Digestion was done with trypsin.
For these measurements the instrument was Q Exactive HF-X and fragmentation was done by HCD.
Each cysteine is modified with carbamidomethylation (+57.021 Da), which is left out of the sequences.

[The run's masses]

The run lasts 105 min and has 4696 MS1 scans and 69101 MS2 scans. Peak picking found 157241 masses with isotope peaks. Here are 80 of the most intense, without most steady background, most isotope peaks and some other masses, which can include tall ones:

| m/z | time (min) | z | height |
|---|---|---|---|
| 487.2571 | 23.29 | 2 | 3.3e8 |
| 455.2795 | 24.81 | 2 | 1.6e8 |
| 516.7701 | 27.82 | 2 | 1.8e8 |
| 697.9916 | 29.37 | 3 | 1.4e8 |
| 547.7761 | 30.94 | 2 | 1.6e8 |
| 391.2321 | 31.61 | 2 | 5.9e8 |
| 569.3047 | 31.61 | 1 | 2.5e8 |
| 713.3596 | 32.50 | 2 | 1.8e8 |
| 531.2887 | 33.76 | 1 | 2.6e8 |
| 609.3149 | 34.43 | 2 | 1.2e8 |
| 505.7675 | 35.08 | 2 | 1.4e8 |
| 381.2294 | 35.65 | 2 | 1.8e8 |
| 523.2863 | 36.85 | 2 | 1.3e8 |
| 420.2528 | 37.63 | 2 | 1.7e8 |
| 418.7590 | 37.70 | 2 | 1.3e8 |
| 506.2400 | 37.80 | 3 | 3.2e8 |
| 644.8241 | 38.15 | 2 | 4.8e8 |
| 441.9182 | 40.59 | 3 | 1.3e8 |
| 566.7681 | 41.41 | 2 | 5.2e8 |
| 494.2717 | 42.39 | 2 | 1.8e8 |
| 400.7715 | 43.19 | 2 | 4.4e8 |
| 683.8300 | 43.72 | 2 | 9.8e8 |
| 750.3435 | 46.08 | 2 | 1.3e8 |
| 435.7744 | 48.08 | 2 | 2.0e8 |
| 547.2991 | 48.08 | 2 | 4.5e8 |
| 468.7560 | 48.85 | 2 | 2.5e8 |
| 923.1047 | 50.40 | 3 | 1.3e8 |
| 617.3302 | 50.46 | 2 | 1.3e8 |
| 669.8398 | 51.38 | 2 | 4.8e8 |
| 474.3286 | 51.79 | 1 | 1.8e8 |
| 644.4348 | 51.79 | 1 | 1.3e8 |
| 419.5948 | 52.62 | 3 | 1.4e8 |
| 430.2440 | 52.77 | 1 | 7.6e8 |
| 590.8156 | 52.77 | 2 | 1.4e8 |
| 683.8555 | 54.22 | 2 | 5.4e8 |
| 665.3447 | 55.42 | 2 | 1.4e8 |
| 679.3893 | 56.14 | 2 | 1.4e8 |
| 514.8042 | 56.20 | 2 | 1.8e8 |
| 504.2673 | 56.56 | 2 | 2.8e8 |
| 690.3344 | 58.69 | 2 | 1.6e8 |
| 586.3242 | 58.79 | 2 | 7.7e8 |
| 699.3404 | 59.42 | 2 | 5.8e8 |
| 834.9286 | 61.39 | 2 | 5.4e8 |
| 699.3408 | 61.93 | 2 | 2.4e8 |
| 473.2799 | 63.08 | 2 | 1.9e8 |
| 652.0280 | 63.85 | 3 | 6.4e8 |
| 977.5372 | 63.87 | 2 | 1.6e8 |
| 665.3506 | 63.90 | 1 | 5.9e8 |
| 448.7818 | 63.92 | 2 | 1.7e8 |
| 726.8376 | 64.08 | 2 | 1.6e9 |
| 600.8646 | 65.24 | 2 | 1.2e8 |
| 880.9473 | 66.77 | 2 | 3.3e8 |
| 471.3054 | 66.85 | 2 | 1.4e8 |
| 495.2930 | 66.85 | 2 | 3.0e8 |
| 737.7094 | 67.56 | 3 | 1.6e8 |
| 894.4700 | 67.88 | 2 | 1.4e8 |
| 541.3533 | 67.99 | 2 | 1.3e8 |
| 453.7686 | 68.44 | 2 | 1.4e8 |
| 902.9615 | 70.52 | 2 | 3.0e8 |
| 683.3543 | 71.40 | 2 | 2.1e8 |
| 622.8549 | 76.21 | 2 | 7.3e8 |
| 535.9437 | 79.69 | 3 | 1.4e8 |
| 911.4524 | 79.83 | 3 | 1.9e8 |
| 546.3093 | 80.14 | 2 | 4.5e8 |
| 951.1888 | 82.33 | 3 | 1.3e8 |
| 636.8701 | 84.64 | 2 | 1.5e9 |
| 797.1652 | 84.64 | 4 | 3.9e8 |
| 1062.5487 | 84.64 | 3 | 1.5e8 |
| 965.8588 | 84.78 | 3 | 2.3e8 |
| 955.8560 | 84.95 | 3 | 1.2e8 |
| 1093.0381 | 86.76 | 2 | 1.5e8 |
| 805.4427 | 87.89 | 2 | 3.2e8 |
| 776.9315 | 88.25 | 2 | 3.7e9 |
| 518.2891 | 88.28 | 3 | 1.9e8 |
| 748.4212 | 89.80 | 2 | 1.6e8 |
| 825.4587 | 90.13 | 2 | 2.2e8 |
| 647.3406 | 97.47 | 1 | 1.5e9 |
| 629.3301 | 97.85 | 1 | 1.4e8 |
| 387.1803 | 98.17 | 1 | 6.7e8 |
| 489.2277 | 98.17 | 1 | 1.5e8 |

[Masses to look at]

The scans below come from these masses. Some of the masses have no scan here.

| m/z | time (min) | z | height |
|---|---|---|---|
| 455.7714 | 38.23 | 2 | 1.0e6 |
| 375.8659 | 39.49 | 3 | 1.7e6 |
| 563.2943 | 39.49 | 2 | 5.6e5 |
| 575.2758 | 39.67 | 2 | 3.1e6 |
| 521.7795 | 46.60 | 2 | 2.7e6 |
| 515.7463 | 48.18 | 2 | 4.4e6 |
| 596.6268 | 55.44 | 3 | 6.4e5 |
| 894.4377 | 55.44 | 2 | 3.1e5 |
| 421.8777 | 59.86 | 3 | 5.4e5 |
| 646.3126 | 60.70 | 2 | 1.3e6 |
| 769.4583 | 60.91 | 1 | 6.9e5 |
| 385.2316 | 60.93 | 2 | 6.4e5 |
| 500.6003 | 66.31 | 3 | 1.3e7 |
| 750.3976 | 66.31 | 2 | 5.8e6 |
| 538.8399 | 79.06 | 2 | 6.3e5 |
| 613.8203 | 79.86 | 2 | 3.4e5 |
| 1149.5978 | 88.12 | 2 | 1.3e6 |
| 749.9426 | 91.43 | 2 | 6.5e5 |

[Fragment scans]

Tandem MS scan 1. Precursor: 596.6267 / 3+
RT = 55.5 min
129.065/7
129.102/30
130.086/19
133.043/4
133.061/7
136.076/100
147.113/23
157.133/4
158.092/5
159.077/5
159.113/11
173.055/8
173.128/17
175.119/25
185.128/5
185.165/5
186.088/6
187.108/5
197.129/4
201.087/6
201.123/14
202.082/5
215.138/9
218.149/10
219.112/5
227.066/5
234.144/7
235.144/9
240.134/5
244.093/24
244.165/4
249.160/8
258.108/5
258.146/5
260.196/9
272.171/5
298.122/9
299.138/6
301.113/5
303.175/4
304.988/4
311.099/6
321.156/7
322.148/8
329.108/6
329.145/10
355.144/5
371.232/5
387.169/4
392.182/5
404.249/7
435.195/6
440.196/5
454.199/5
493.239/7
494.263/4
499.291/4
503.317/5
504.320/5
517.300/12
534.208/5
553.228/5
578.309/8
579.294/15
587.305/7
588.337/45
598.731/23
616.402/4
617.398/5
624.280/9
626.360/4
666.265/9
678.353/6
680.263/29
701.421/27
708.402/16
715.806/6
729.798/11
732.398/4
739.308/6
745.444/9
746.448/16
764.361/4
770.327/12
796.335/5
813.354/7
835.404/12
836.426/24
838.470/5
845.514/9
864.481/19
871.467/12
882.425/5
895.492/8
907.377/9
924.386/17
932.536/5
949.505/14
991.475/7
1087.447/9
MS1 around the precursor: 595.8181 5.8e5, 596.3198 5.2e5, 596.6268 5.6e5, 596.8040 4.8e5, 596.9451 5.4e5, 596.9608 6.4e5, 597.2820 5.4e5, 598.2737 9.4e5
Hits:
1) KSNYMDGQYLAEQIK (99%)
Matched peaks: 129.102 is y1-H2O; 130.086 is y1-NH3; 136.076 is Imm-Y; 147.113 is y1; 260.196 is y2; 301.113 is internal DGQ; 329.145 is internal AEQ; 371.232 is y3-NH3; 493.239 is b4; 499.291 is y4-H2O; 517.300 is y4; 588.337 is y5; 624.280 is b5; 701.421 is y6; 739.308 is b6; 796.335 is b7; 864.481 is y7; 924.386 is b8; 1087.447 is b9

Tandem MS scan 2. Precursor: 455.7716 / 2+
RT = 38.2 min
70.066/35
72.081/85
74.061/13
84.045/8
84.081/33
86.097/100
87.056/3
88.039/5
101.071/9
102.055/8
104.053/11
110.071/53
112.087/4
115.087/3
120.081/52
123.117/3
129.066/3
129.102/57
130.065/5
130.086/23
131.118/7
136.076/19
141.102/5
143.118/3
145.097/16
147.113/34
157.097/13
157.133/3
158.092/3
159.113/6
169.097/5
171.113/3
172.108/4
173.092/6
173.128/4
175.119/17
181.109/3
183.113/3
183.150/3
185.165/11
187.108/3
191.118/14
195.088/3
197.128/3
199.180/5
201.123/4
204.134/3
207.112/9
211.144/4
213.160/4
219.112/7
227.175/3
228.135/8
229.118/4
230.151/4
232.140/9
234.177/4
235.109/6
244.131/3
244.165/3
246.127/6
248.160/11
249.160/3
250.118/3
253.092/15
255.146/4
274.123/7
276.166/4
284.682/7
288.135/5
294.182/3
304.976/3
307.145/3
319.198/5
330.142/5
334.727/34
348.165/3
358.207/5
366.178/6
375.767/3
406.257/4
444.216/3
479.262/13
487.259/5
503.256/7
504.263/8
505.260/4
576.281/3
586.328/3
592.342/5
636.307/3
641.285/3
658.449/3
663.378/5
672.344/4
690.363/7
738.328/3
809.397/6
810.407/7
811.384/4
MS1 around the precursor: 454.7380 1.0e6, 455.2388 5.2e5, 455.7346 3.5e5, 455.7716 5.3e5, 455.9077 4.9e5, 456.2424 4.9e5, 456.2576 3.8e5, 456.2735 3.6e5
Hits:
1) HDILIATK (99%)
Matched peaks: 74.061 is Imm-T; 84.081 is Imm-K-NH3; 86.097 is Imm-L/I; 88.039 is Imm-D; 110.071 is Imm-H; 129.102 is y1-H2O; 130.086 is y1-NH3; 147.113 is y1; 230.151 is y2-H2O; 248.160 is y2; 253.092 is b2; 319.198 is y3; 348.165 is b3-H2O; 366.178 is b3; 479.262 is b4; 592.342 is b5; 658.449 is y6; 663.378 is b6

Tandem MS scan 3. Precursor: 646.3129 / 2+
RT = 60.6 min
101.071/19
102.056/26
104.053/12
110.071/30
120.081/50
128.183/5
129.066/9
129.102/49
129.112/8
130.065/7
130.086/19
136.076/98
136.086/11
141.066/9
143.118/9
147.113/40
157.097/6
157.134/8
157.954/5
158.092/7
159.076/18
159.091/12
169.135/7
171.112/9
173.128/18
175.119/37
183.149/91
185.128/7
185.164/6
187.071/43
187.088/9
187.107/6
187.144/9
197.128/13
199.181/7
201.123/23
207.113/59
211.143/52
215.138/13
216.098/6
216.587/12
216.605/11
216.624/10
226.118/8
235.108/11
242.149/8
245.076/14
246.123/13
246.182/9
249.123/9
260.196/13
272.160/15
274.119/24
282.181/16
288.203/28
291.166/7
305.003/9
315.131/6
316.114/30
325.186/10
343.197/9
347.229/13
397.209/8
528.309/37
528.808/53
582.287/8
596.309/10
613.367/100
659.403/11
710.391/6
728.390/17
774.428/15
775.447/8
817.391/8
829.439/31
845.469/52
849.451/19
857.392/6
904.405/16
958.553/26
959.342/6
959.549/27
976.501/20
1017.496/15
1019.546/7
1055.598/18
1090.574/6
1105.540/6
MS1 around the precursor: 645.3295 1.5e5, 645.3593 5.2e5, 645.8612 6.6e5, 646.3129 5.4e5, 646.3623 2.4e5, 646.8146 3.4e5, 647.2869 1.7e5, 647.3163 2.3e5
Hits:
1) ADEFTDPVELR (99%)
Matched peaks: 102.056 is Imm-E; 120.081 is Imm-F; 129.112 is Imm-R; 158.092 is y1-NH3; 159.076 is a2; 175.119 is y1; 187.071 is b2; 288.203 is y2; 316.114 is b3; 613.367 is y5; 710.391 is y6-H2O; 728.390 is y6; 829.439 is y7; 976.501 is y8; 1105.540 is y9

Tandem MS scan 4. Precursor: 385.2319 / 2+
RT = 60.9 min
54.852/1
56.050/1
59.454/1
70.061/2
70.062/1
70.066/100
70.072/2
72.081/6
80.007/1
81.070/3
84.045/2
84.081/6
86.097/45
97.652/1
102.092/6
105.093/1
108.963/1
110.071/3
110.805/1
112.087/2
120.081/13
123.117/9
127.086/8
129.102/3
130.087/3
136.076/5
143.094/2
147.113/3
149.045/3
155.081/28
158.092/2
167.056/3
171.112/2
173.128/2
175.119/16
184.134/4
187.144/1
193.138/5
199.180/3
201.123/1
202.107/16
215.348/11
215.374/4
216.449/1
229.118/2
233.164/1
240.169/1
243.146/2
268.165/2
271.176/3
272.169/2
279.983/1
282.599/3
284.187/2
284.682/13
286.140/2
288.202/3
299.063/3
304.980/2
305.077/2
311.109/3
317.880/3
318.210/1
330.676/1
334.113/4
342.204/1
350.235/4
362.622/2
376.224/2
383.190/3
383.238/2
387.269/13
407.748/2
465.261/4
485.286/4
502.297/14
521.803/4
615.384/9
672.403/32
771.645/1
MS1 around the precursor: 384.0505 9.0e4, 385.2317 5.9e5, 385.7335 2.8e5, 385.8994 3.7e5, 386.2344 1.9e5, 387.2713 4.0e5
Hits:
1) PGLDVLR (99%)
Matched peaks: 70.066 is Imm-P; 72.081 is Imm-V; 86.097 is Imm-L/I; 112.087 is Imm-R-NH3; 127.086 is a2; 155.081 is b2; 158.092 is y1-NH3; 171.112 is internal GL; 175.119 is y1; 201.123 is internal LD-CO; 229.118 is internal LD; 240.169 is a3; 268.165 is b3; 271.176 is y2-NH3; 286.140 is internal GLD; 288.202 is y2; 376.224 is prec-H2O 2+; 383.190 is b4; 387.269 is y3; 502.297 is y4; 615.384 is y5; 672.403 is y6

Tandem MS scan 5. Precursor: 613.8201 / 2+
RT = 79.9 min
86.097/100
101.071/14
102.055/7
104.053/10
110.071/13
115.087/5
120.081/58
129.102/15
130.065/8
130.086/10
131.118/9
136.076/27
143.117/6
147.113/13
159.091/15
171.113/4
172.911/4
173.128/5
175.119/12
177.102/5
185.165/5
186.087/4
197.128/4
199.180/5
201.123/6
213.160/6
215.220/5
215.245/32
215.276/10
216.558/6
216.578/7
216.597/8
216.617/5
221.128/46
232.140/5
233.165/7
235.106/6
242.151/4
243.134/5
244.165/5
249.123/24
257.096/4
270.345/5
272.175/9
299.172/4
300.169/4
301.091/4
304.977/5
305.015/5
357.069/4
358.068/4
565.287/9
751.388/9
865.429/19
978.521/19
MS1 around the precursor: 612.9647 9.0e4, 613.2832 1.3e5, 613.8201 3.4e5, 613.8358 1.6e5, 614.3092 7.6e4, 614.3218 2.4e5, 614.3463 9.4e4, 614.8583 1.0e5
Hits:
1) TFINSVFWGR (90%)
Matched peaks: 86.097 is Imm-L/I; 120.081 is Imm-F; 159.091 is Imm-W; 175.119 is y1; 221.128 is a2; 232.140 is y2; 249.123 is b2; 565.287 is y4; 751.388 is y6; 865.429 is y7; 978.521 is y8

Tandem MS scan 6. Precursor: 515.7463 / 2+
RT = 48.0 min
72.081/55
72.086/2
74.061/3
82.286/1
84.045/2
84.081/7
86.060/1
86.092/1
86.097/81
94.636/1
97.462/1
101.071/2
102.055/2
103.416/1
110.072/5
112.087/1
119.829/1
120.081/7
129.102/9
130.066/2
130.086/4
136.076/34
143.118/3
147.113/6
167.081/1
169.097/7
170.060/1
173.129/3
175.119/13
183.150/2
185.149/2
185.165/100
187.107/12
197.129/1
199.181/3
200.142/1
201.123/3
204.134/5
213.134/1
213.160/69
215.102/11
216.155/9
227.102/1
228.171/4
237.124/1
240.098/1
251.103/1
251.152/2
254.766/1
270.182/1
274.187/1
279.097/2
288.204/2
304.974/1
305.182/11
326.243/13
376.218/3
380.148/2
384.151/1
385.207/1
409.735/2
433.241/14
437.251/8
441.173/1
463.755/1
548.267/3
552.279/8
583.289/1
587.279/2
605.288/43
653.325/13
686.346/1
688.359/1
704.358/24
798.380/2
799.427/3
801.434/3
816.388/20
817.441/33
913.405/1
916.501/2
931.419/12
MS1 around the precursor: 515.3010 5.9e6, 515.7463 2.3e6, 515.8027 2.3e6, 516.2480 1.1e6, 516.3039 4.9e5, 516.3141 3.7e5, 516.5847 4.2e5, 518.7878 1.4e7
Hits:
1) VDYTDYVR (99%)
Matched peaks: 72.081 is Imm-V; 74.061 is Imm-T; 112.087 is Imm-R-NH3; 136.076 is Imm-Y; 175.119 is y1; 187.107 is a2; 215.102 is b2; 274.187 is y2; 380.148 is internal DYT; 437.251 is y3; 552.279 is y4; 653.325 is y5; 798.380 is y6-H2O; 816.388 is y6; 913.405 is y7-H2O; 931.419 is y7

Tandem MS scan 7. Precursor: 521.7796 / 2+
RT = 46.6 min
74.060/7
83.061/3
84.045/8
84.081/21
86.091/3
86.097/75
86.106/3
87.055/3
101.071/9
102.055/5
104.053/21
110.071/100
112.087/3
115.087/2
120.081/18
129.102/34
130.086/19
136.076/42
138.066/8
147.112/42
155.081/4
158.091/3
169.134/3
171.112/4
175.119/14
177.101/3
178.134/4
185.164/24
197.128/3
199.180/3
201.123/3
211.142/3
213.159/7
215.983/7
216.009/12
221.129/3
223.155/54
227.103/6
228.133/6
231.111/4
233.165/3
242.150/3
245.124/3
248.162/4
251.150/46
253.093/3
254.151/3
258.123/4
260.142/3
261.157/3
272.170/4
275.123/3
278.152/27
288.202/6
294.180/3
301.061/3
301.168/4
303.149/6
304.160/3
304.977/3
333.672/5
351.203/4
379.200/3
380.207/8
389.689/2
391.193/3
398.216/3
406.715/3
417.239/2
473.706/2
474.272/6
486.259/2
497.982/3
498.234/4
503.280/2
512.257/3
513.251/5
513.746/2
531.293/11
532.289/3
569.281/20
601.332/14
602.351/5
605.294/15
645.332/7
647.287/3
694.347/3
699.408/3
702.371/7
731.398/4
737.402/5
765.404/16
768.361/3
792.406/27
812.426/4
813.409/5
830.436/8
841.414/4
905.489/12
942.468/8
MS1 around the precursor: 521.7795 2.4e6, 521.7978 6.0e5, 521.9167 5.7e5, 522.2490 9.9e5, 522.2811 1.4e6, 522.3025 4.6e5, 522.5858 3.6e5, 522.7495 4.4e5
Hits:
1) HLFNGPVMK (99%)
Matched peaks: 84.081 is Imm-K-NH3; 86.097 is Imm-L/I; 87.055 is Imm-N; 104.053 is Imm-M; 110.071 is Imm-H; 120.081 is Imm-F; 129.102 is y1-H2O; 130.086 is y1-NH3; 147.112 is y1; 155.081 is internal GP; 169.134 is internal PV-CO; 197.128 is internal PV; 223.155 is a2; 233.165 is internal LF-CO; 251.150 is b2; 254.151 is internal GPV; 260.142 is y2-H2O; 261.157 is internal LF; 278.152 is y2; 333.672 is b6 2+; 380.207 is b3-H2O; 398.216 is b3; 474.272 is y4; 512.257 is b4; 531.293 is y5; 569.281 is b5; 645.332 is y6; 765.404 is b7; 792.406 is y7; 905.489 is y8

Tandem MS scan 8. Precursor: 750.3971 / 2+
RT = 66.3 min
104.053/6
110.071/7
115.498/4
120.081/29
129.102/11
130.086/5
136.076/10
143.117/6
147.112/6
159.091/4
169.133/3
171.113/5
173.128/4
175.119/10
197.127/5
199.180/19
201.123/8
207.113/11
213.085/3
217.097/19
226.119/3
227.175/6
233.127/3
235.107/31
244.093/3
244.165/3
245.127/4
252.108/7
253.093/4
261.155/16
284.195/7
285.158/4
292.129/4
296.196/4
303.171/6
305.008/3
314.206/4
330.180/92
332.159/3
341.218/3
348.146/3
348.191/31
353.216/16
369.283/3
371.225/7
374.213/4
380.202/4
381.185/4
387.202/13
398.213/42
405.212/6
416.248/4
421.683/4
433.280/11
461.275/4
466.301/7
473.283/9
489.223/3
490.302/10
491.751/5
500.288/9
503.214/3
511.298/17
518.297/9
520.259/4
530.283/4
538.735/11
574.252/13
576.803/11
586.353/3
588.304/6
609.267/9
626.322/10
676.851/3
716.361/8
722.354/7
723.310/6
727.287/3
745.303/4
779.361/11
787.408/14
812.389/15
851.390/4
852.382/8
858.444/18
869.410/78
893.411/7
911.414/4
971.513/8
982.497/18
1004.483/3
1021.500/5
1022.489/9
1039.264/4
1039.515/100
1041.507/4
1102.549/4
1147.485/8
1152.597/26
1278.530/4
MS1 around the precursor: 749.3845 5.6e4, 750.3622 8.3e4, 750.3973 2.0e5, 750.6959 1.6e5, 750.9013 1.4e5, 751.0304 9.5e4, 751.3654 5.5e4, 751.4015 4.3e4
Hits:
1) FSLIGIGGEDIHNK (99%)
Matched peaks: 110.071 is Imm-H; 120.081 is Imm-F; 129.102 is y1-H2O; 130.086 is y1-NH3; 143.117 is internal IG-CO; 147.112 is y1; 171.113 is internal IG; 173.128 is internal SL-CO; 199.180 is internal LI-CO; 201.123 is internal SL; 207.113 is a2; 217.097 is b2-H2O; 227.175 is internal LI; 235.107 is b2; 244.093 is internal GGE; 252.108 is internal HN; 261.155 is y2; 284.195 is internal LIG; 296.196 is internal SLI-H2O; 314.206 is internal SLI; 330.180 is b3-H2O; 341.218 is internal IGIG; 348.191 is b3; 371.225 is internal SLIG; 380.202 is y3-H2O; 381.185 is y3-NH3; 398.213 is y3; 433.280 is a4; 461.275 is b4; 490.302 is a5; 491.751 is y9 2+; 500.288 is b5-H2O; 511.298 is y4; 518.297 is b5; 520.259 is y10 2+; 576.803 is y11 2+; 626.322 is y5; 812.389 is y7; 852.382 is y8-NH3; 869.410 is y8; 982.497 is y9; 1021.500 is y10-H2O; 1022.489 is y10-NH3; 1039.515 is y10; 1152.597 is y11
Likely interfering peptide: ADRDEASPYAAMLAAQDVAQR (3+, m/z 750.36): 175.119 is y1; 374.213 is y3; 473.283 is y4; 588.304 is y5; 787.408 is y7; 858.444 is y8

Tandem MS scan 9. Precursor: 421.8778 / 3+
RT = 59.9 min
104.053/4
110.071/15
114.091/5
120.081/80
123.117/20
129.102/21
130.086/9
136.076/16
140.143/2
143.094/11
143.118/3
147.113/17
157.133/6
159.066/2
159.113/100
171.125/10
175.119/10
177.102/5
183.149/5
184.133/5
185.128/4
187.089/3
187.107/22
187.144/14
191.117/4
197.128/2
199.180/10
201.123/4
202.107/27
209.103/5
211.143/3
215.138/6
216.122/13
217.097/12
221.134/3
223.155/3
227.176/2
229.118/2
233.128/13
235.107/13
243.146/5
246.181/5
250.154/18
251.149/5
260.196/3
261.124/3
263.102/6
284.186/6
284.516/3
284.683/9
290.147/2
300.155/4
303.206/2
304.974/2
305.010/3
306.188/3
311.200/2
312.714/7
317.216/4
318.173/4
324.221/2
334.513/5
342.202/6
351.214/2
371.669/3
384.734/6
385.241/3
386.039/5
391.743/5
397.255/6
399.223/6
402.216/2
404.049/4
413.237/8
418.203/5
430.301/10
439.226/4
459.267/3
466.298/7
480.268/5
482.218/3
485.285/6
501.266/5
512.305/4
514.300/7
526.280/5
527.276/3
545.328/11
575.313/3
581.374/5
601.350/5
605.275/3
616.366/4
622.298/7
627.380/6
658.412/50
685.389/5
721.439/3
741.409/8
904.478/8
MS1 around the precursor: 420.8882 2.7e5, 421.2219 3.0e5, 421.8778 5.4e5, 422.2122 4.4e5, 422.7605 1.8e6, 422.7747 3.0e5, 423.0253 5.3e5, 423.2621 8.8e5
Hits:
1) FDPYCAIHIK (95%)
Matched peaks: 110.071 is Imm-H; 120.081 is Imm-F; 129.102 is y1-H2O; 130.086 is y1-NH3; 136.076 is Imm-Y; 147.113 is y1; 235.107 is a2; 260.196 is y2; 263.102 is b2; 334.513 is y8 3+; 397.255 is y3; 482.218 is internal CAIH; 501.266 is y8 2+; 581.374 is y5; 605.275 is internal PYCAI; 741.409 is y6; 904.478 is y7

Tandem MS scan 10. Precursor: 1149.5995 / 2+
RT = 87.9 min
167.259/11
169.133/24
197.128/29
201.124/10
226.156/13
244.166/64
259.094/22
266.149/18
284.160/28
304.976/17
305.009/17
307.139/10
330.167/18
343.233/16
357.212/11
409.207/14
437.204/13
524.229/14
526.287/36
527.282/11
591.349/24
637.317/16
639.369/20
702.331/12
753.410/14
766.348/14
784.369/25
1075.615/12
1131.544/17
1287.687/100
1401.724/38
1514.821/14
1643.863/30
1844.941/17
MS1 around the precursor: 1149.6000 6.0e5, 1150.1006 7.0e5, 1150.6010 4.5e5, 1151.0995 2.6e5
Hits:
1) EEPVSLELNPDNTLGVTFVPK (90%)
Matched peaks: 169.133 is internal PV-CO; 197.128 is internal PV; 201.124 is internal SL; 226.156 is y2-H2O; 244.166 is y2; 259.094 is b2; 266.149 is internal PVS-H2O; 284.160 is internal PVS; 330.167 is internal SLE; 343.233 is y3; 437.204 is b4-H2O; 524.229 is b5-H2O; 526.287 is internal PVSLE; 591.349 is y5; 637.317 is b6-H2O; 639.369 is internal PVSLEL; 784.369 is b7; 1075.615 is y10; 1287.687 is y12; 1401.724 is y13; 1514.821 is y14; 1643.863 is y15

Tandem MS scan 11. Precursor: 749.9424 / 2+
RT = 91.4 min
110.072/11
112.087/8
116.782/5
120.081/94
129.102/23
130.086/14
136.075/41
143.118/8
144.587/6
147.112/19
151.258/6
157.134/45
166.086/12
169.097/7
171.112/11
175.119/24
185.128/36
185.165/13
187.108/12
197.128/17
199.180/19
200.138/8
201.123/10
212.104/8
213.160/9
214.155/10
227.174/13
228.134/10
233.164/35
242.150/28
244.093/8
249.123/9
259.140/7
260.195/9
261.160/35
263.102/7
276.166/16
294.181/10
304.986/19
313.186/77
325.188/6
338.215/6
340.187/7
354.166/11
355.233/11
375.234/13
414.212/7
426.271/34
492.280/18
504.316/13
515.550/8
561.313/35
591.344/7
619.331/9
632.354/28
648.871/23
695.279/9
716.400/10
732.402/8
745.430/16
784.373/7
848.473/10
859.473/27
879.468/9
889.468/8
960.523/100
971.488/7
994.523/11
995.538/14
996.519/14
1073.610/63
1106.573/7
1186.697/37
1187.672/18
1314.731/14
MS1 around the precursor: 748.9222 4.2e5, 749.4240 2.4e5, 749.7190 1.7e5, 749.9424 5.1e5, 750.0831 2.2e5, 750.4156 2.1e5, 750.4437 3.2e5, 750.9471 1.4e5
Hits:
1) AIQLLTNLAWVTR (99%)
Matched peaks: 112.087 is Imm-R-NH3; 157.134 is a2; 175.119 is y1; 185.128 is b2; 199.180 is internal LL-CO; 200.138 is internal NL-CO; 201.123 is internal VT; 214.155 is internal IQ-CO; 227.174 is internal LL; 228.134 is internal NL; 242.150 is internal IQ; 259.140 is y2-NH3; 276.166 is y2; 313.186 is b3; 355.233 is internal IQL; 375.234 is y3; 426.271 is b4; 561.313 is y4; 632.354 is y5; 648.871 is y11-H2O 2+; 745.430 is y6; 859.473 is y7; 960.523 is y8; 1073.610 is y9; 1186.697 is y10

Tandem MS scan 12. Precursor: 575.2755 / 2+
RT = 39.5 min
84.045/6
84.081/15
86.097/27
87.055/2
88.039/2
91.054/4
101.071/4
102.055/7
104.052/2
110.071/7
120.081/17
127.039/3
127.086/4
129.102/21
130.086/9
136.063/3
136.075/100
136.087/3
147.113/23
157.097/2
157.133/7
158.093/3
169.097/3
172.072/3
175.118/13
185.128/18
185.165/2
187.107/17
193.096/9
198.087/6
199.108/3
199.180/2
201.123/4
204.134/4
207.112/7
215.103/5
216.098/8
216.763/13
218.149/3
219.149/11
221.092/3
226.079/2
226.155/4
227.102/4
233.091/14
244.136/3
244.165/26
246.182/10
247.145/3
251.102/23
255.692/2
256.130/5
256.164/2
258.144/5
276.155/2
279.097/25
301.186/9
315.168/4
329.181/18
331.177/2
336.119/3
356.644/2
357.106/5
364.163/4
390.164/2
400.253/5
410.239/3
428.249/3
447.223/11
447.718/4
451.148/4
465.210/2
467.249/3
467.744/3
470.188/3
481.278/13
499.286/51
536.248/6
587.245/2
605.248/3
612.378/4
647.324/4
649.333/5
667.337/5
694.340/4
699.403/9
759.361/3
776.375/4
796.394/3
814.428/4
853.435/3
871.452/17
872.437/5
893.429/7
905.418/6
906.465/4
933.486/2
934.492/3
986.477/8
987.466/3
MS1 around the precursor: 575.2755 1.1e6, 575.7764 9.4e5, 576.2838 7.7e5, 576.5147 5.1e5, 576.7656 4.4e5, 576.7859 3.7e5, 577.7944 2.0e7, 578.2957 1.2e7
Hits:
1) YDGDSIPGTPK (99%)
Matched peaks: 84.081 is Imm-K-NH3; 86.097 is Imm-L/I; 88.039 is Imm-D; 129.102 is y1-H2O; 130.086 is y1-NH3; 136.075 is Imm-Y; 147.113 is y1; 199.108 is internal TP; 201.123 is internal SI; 226.155 is y2-H2O; 244.165 is y2; 251.102 is a2; 256.130 is internal PGT; 279.097 is b2; 336.119 is b3; 451.148 is b4; 481.278 is y5-H2O; 499.286 is y5; 699.403 is y7; 814.428 is y8; 853.435 is y9-H2O; 871.452 is y9; 986.477 is y10

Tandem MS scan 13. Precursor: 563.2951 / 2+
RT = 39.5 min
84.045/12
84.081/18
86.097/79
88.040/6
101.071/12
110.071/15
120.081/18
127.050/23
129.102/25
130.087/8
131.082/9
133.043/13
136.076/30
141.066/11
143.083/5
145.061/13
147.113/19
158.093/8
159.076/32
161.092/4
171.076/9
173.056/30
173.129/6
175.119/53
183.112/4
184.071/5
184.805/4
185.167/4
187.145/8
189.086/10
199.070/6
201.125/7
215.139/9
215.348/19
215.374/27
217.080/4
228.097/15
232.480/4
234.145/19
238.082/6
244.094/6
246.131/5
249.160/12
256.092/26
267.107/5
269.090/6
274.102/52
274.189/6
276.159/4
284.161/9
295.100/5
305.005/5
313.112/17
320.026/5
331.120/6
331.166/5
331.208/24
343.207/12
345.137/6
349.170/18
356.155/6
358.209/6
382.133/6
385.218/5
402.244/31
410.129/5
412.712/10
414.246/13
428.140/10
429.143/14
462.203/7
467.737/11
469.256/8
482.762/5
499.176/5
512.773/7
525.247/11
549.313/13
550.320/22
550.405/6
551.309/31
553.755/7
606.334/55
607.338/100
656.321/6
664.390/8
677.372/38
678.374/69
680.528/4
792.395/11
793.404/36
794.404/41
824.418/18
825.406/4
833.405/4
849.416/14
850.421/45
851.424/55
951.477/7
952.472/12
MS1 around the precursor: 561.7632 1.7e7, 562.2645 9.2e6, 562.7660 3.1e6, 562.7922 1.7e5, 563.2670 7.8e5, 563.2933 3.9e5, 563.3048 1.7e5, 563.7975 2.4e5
Hits:
1) TSICLHAPAR (99%)
Matched peaks: 86.097 is Imm-L/I; 110.071 is Imm-H; 133.043 is Imm-C(cam); 158.093 is y1-NH3; 161.092 is a2; 171.076 is b2-H2O; 175.119 is y1; 189.086 is b2; 276.159 is y5 2+; 284.161 is b3-H2O; 343.207 is y3; 412.712 is y7 2+; 414.246 is y4; 462.203 is b4; 469.256 is y8 2+; 512.773 is y9 2+; 551.309 is y5; 664.390 is y6; 824.418 is y7; 951.477 is b9

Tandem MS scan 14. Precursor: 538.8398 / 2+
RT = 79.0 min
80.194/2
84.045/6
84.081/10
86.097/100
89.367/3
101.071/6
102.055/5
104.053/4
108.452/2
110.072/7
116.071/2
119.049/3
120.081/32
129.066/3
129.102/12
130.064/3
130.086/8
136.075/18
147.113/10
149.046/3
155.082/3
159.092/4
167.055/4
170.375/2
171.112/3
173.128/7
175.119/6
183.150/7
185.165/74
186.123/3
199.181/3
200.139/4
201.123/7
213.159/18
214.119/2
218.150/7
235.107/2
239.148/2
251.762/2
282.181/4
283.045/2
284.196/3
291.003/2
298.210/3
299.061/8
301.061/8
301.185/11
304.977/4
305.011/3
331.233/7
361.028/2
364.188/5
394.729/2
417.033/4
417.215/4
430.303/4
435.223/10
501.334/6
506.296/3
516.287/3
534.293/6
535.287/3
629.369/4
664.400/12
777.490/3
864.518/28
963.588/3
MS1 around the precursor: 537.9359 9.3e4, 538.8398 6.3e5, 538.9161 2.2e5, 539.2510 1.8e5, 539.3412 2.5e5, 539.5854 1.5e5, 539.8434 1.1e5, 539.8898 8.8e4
Hits:
1) LVSLYAVLAK (99%)
Matched peaks: 84.081 is Imm-K-NH3; 86.097 is Imm-L/I; 129.102 is y1-H2O; 130.086 is y1-NH3; 136.075 is Imm-Y; 147.113 is y1; 171.112 is internal AV; 185.165 is a2; 200.139 is y2-H2O; 201.123 is y2-NH3; 213.159 is b2; 218.150 is y2; 235.107 is internal YA; 282.181 is b3-H2O; 284.196 is internal AVL; 331.233 is y3; 364.188 is internal SLY; 430.303 is y4; 435.223 is internal SLYA; 501.334 is y5; 629.369 is b6-H2O; 664.400 is y6; 777.490 is y7; 864.518 is y8; 963.588 is y9

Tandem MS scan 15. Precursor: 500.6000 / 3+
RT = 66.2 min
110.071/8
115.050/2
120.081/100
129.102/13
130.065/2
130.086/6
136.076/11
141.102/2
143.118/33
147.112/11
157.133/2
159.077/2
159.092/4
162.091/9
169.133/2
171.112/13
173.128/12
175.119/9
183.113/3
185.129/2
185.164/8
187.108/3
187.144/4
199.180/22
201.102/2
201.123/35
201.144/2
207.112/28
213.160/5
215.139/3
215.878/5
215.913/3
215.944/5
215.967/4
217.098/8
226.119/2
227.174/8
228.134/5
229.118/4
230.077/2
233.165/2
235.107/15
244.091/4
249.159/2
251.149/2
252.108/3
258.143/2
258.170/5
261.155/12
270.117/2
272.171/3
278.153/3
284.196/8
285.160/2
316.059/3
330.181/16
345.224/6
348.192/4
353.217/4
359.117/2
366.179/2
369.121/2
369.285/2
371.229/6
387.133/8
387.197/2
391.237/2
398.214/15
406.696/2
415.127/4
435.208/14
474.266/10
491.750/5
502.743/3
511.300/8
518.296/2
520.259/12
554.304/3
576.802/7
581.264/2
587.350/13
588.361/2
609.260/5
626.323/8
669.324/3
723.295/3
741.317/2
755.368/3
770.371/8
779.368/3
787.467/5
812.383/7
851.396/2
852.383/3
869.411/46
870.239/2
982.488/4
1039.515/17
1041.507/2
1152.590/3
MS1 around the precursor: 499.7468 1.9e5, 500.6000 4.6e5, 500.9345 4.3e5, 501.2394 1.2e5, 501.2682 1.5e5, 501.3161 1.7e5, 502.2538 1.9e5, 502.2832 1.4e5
The same neutral mass as scan 8, in a different charge state and at about the same time. Recurring here: that scan's y7, y8, y9, y9 2+, y10, y10 2+, y11 and y11 2+.
Hits:
1) FSLIGIGGEDIHNK (99%)
Matched peaks: 110.071 is Imm-H; 115.050 is internal GG; 120.081 is Imm-F; 129.102 is y1-H2O; 130.086 is y1-NH3; 143.118 is internal IG-CO; 147.112 is y1; 171.112 is internal IG; 173.128 is internal SL-CO; 183.113 is internal SL-H2O; 199.180 is internal LI-CO; 201.123 is internal SL; 207.112 is a2; 217.098 is b2-H2O; 227.174 is internal LI; 228.134 is internal GIG; 229.118 is internal DI; 235.107 is b2; 244.091 is internal GGE; 251.149 is internal IH; 252.108 is internal HN; 261.155 is y2; 284.196 is internal LIG; 330.181 is b3-H2O; 348.192 is b3; 359.117 is internal GGED; 366.179 is internal DIH; 371.229 is internal SLIG; 398.214 is y3; 406.696 is y7 2+; 435.208 is y8 2+; 491.750 is y9 2+; 511.300 is y4; 518.296 is b5; 520.259 is y10 2+; 576.802 is y11 2+; 626.323 is y5; 755.368 is y6; 812.383 is y7; 851.396 is y8-H2O; 852.383 is y8-NH3; 869.411 is y8; 982.488 is y9; 1039.515 is y10; 1152.590 is y11

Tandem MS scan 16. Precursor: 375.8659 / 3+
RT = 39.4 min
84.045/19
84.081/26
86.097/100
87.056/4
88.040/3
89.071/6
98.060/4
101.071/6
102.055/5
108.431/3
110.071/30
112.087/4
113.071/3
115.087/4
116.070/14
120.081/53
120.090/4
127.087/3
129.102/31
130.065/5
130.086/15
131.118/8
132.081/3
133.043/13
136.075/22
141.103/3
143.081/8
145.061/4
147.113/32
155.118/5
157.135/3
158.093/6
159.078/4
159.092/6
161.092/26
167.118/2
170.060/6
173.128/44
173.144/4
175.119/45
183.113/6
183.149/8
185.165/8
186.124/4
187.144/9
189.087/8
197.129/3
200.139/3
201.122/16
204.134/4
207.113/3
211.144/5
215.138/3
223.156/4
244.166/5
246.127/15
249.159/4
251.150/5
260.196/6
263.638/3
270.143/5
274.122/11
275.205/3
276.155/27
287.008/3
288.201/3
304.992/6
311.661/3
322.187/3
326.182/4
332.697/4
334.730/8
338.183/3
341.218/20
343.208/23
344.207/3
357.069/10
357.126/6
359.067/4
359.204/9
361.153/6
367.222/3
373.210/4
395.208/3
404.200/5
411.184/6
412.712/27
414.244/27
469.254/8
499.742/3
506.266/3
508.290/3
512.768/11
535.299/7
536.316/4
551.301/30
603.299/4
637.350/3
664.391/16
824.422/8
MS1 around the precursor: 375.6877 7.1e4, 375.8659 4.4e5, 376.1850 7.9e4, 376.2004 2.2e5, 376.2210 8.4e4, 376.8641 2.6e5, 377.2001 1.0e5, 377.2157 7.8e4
Same neutral mass as scan 13, in a different charge state and at about the same time. The peaks in common include that scan's y4, y5, y5 2+, y6, y7, y7 2+, y8 2+ and y9 2+.
Hits:
1) TSICLHAPAR (99%)
Matched peaks: 86.097 is Imm-L/I; 110.071 is Imm-H; 112.087 is Imm-R-NH3; 133.043 is Imm-C(cam); 158.093 is y1-NH3; 161.092 is a2; 175.119 is y1; 189.087 is b2; 276.155 is y5 2+; 322.187 is internal LHA; 326.182 is y3-NH3; 332.697 is y6 2+; 343.208 is y3; 361.153 is internal SIC; 404.200 is y7-NH3 2+; 412.712 is y7 2+; 414.244 is y4; 469.254 is y8 2+; 512.768 is y9 2+; 551.301 is y5; 664.391 is y6; 824.422 is y7

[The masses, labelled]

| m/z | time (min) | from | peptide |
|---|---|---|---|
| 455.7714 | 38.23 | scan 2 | HDILIATK |
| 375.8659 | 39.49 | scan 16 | TSICLHAPAR |
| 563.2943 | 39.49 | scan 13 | TSICLHAPAR |
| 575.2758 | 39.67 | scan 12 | YDGDSIPGTPK |
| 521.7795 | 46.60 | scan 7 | HLFNGPVMK |
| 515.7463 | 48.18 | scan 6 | VDYTDYVR |
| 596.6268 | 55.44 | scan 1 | KSNYMDGQYLAEQIK |
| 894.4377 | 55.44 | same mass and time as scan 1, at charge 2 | KSNYMDGQYLAEQIK |
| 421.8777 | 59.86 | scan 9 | FDPYCAIHIK |
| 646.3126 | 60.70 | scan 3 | ADEFTDPVELR |
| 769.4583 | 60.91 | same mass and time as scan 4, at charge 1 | PGLDVLR |
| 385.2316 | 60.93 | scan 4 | PGLDVLR |
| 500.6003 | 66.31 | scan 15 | FSLIGIGGEDIHNK |
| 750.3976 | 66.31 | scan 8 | FSLIGIGGEDIHNK |
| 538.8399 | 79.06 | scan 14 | LVSLYAVLAK |
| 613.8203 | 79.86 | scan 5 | TFINSVFWGR |
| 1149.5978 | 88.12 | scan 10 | EEPVSLELNPDNTLGVTFVPK |
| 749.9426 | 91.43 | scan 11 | AIQLLTNLAWVTR |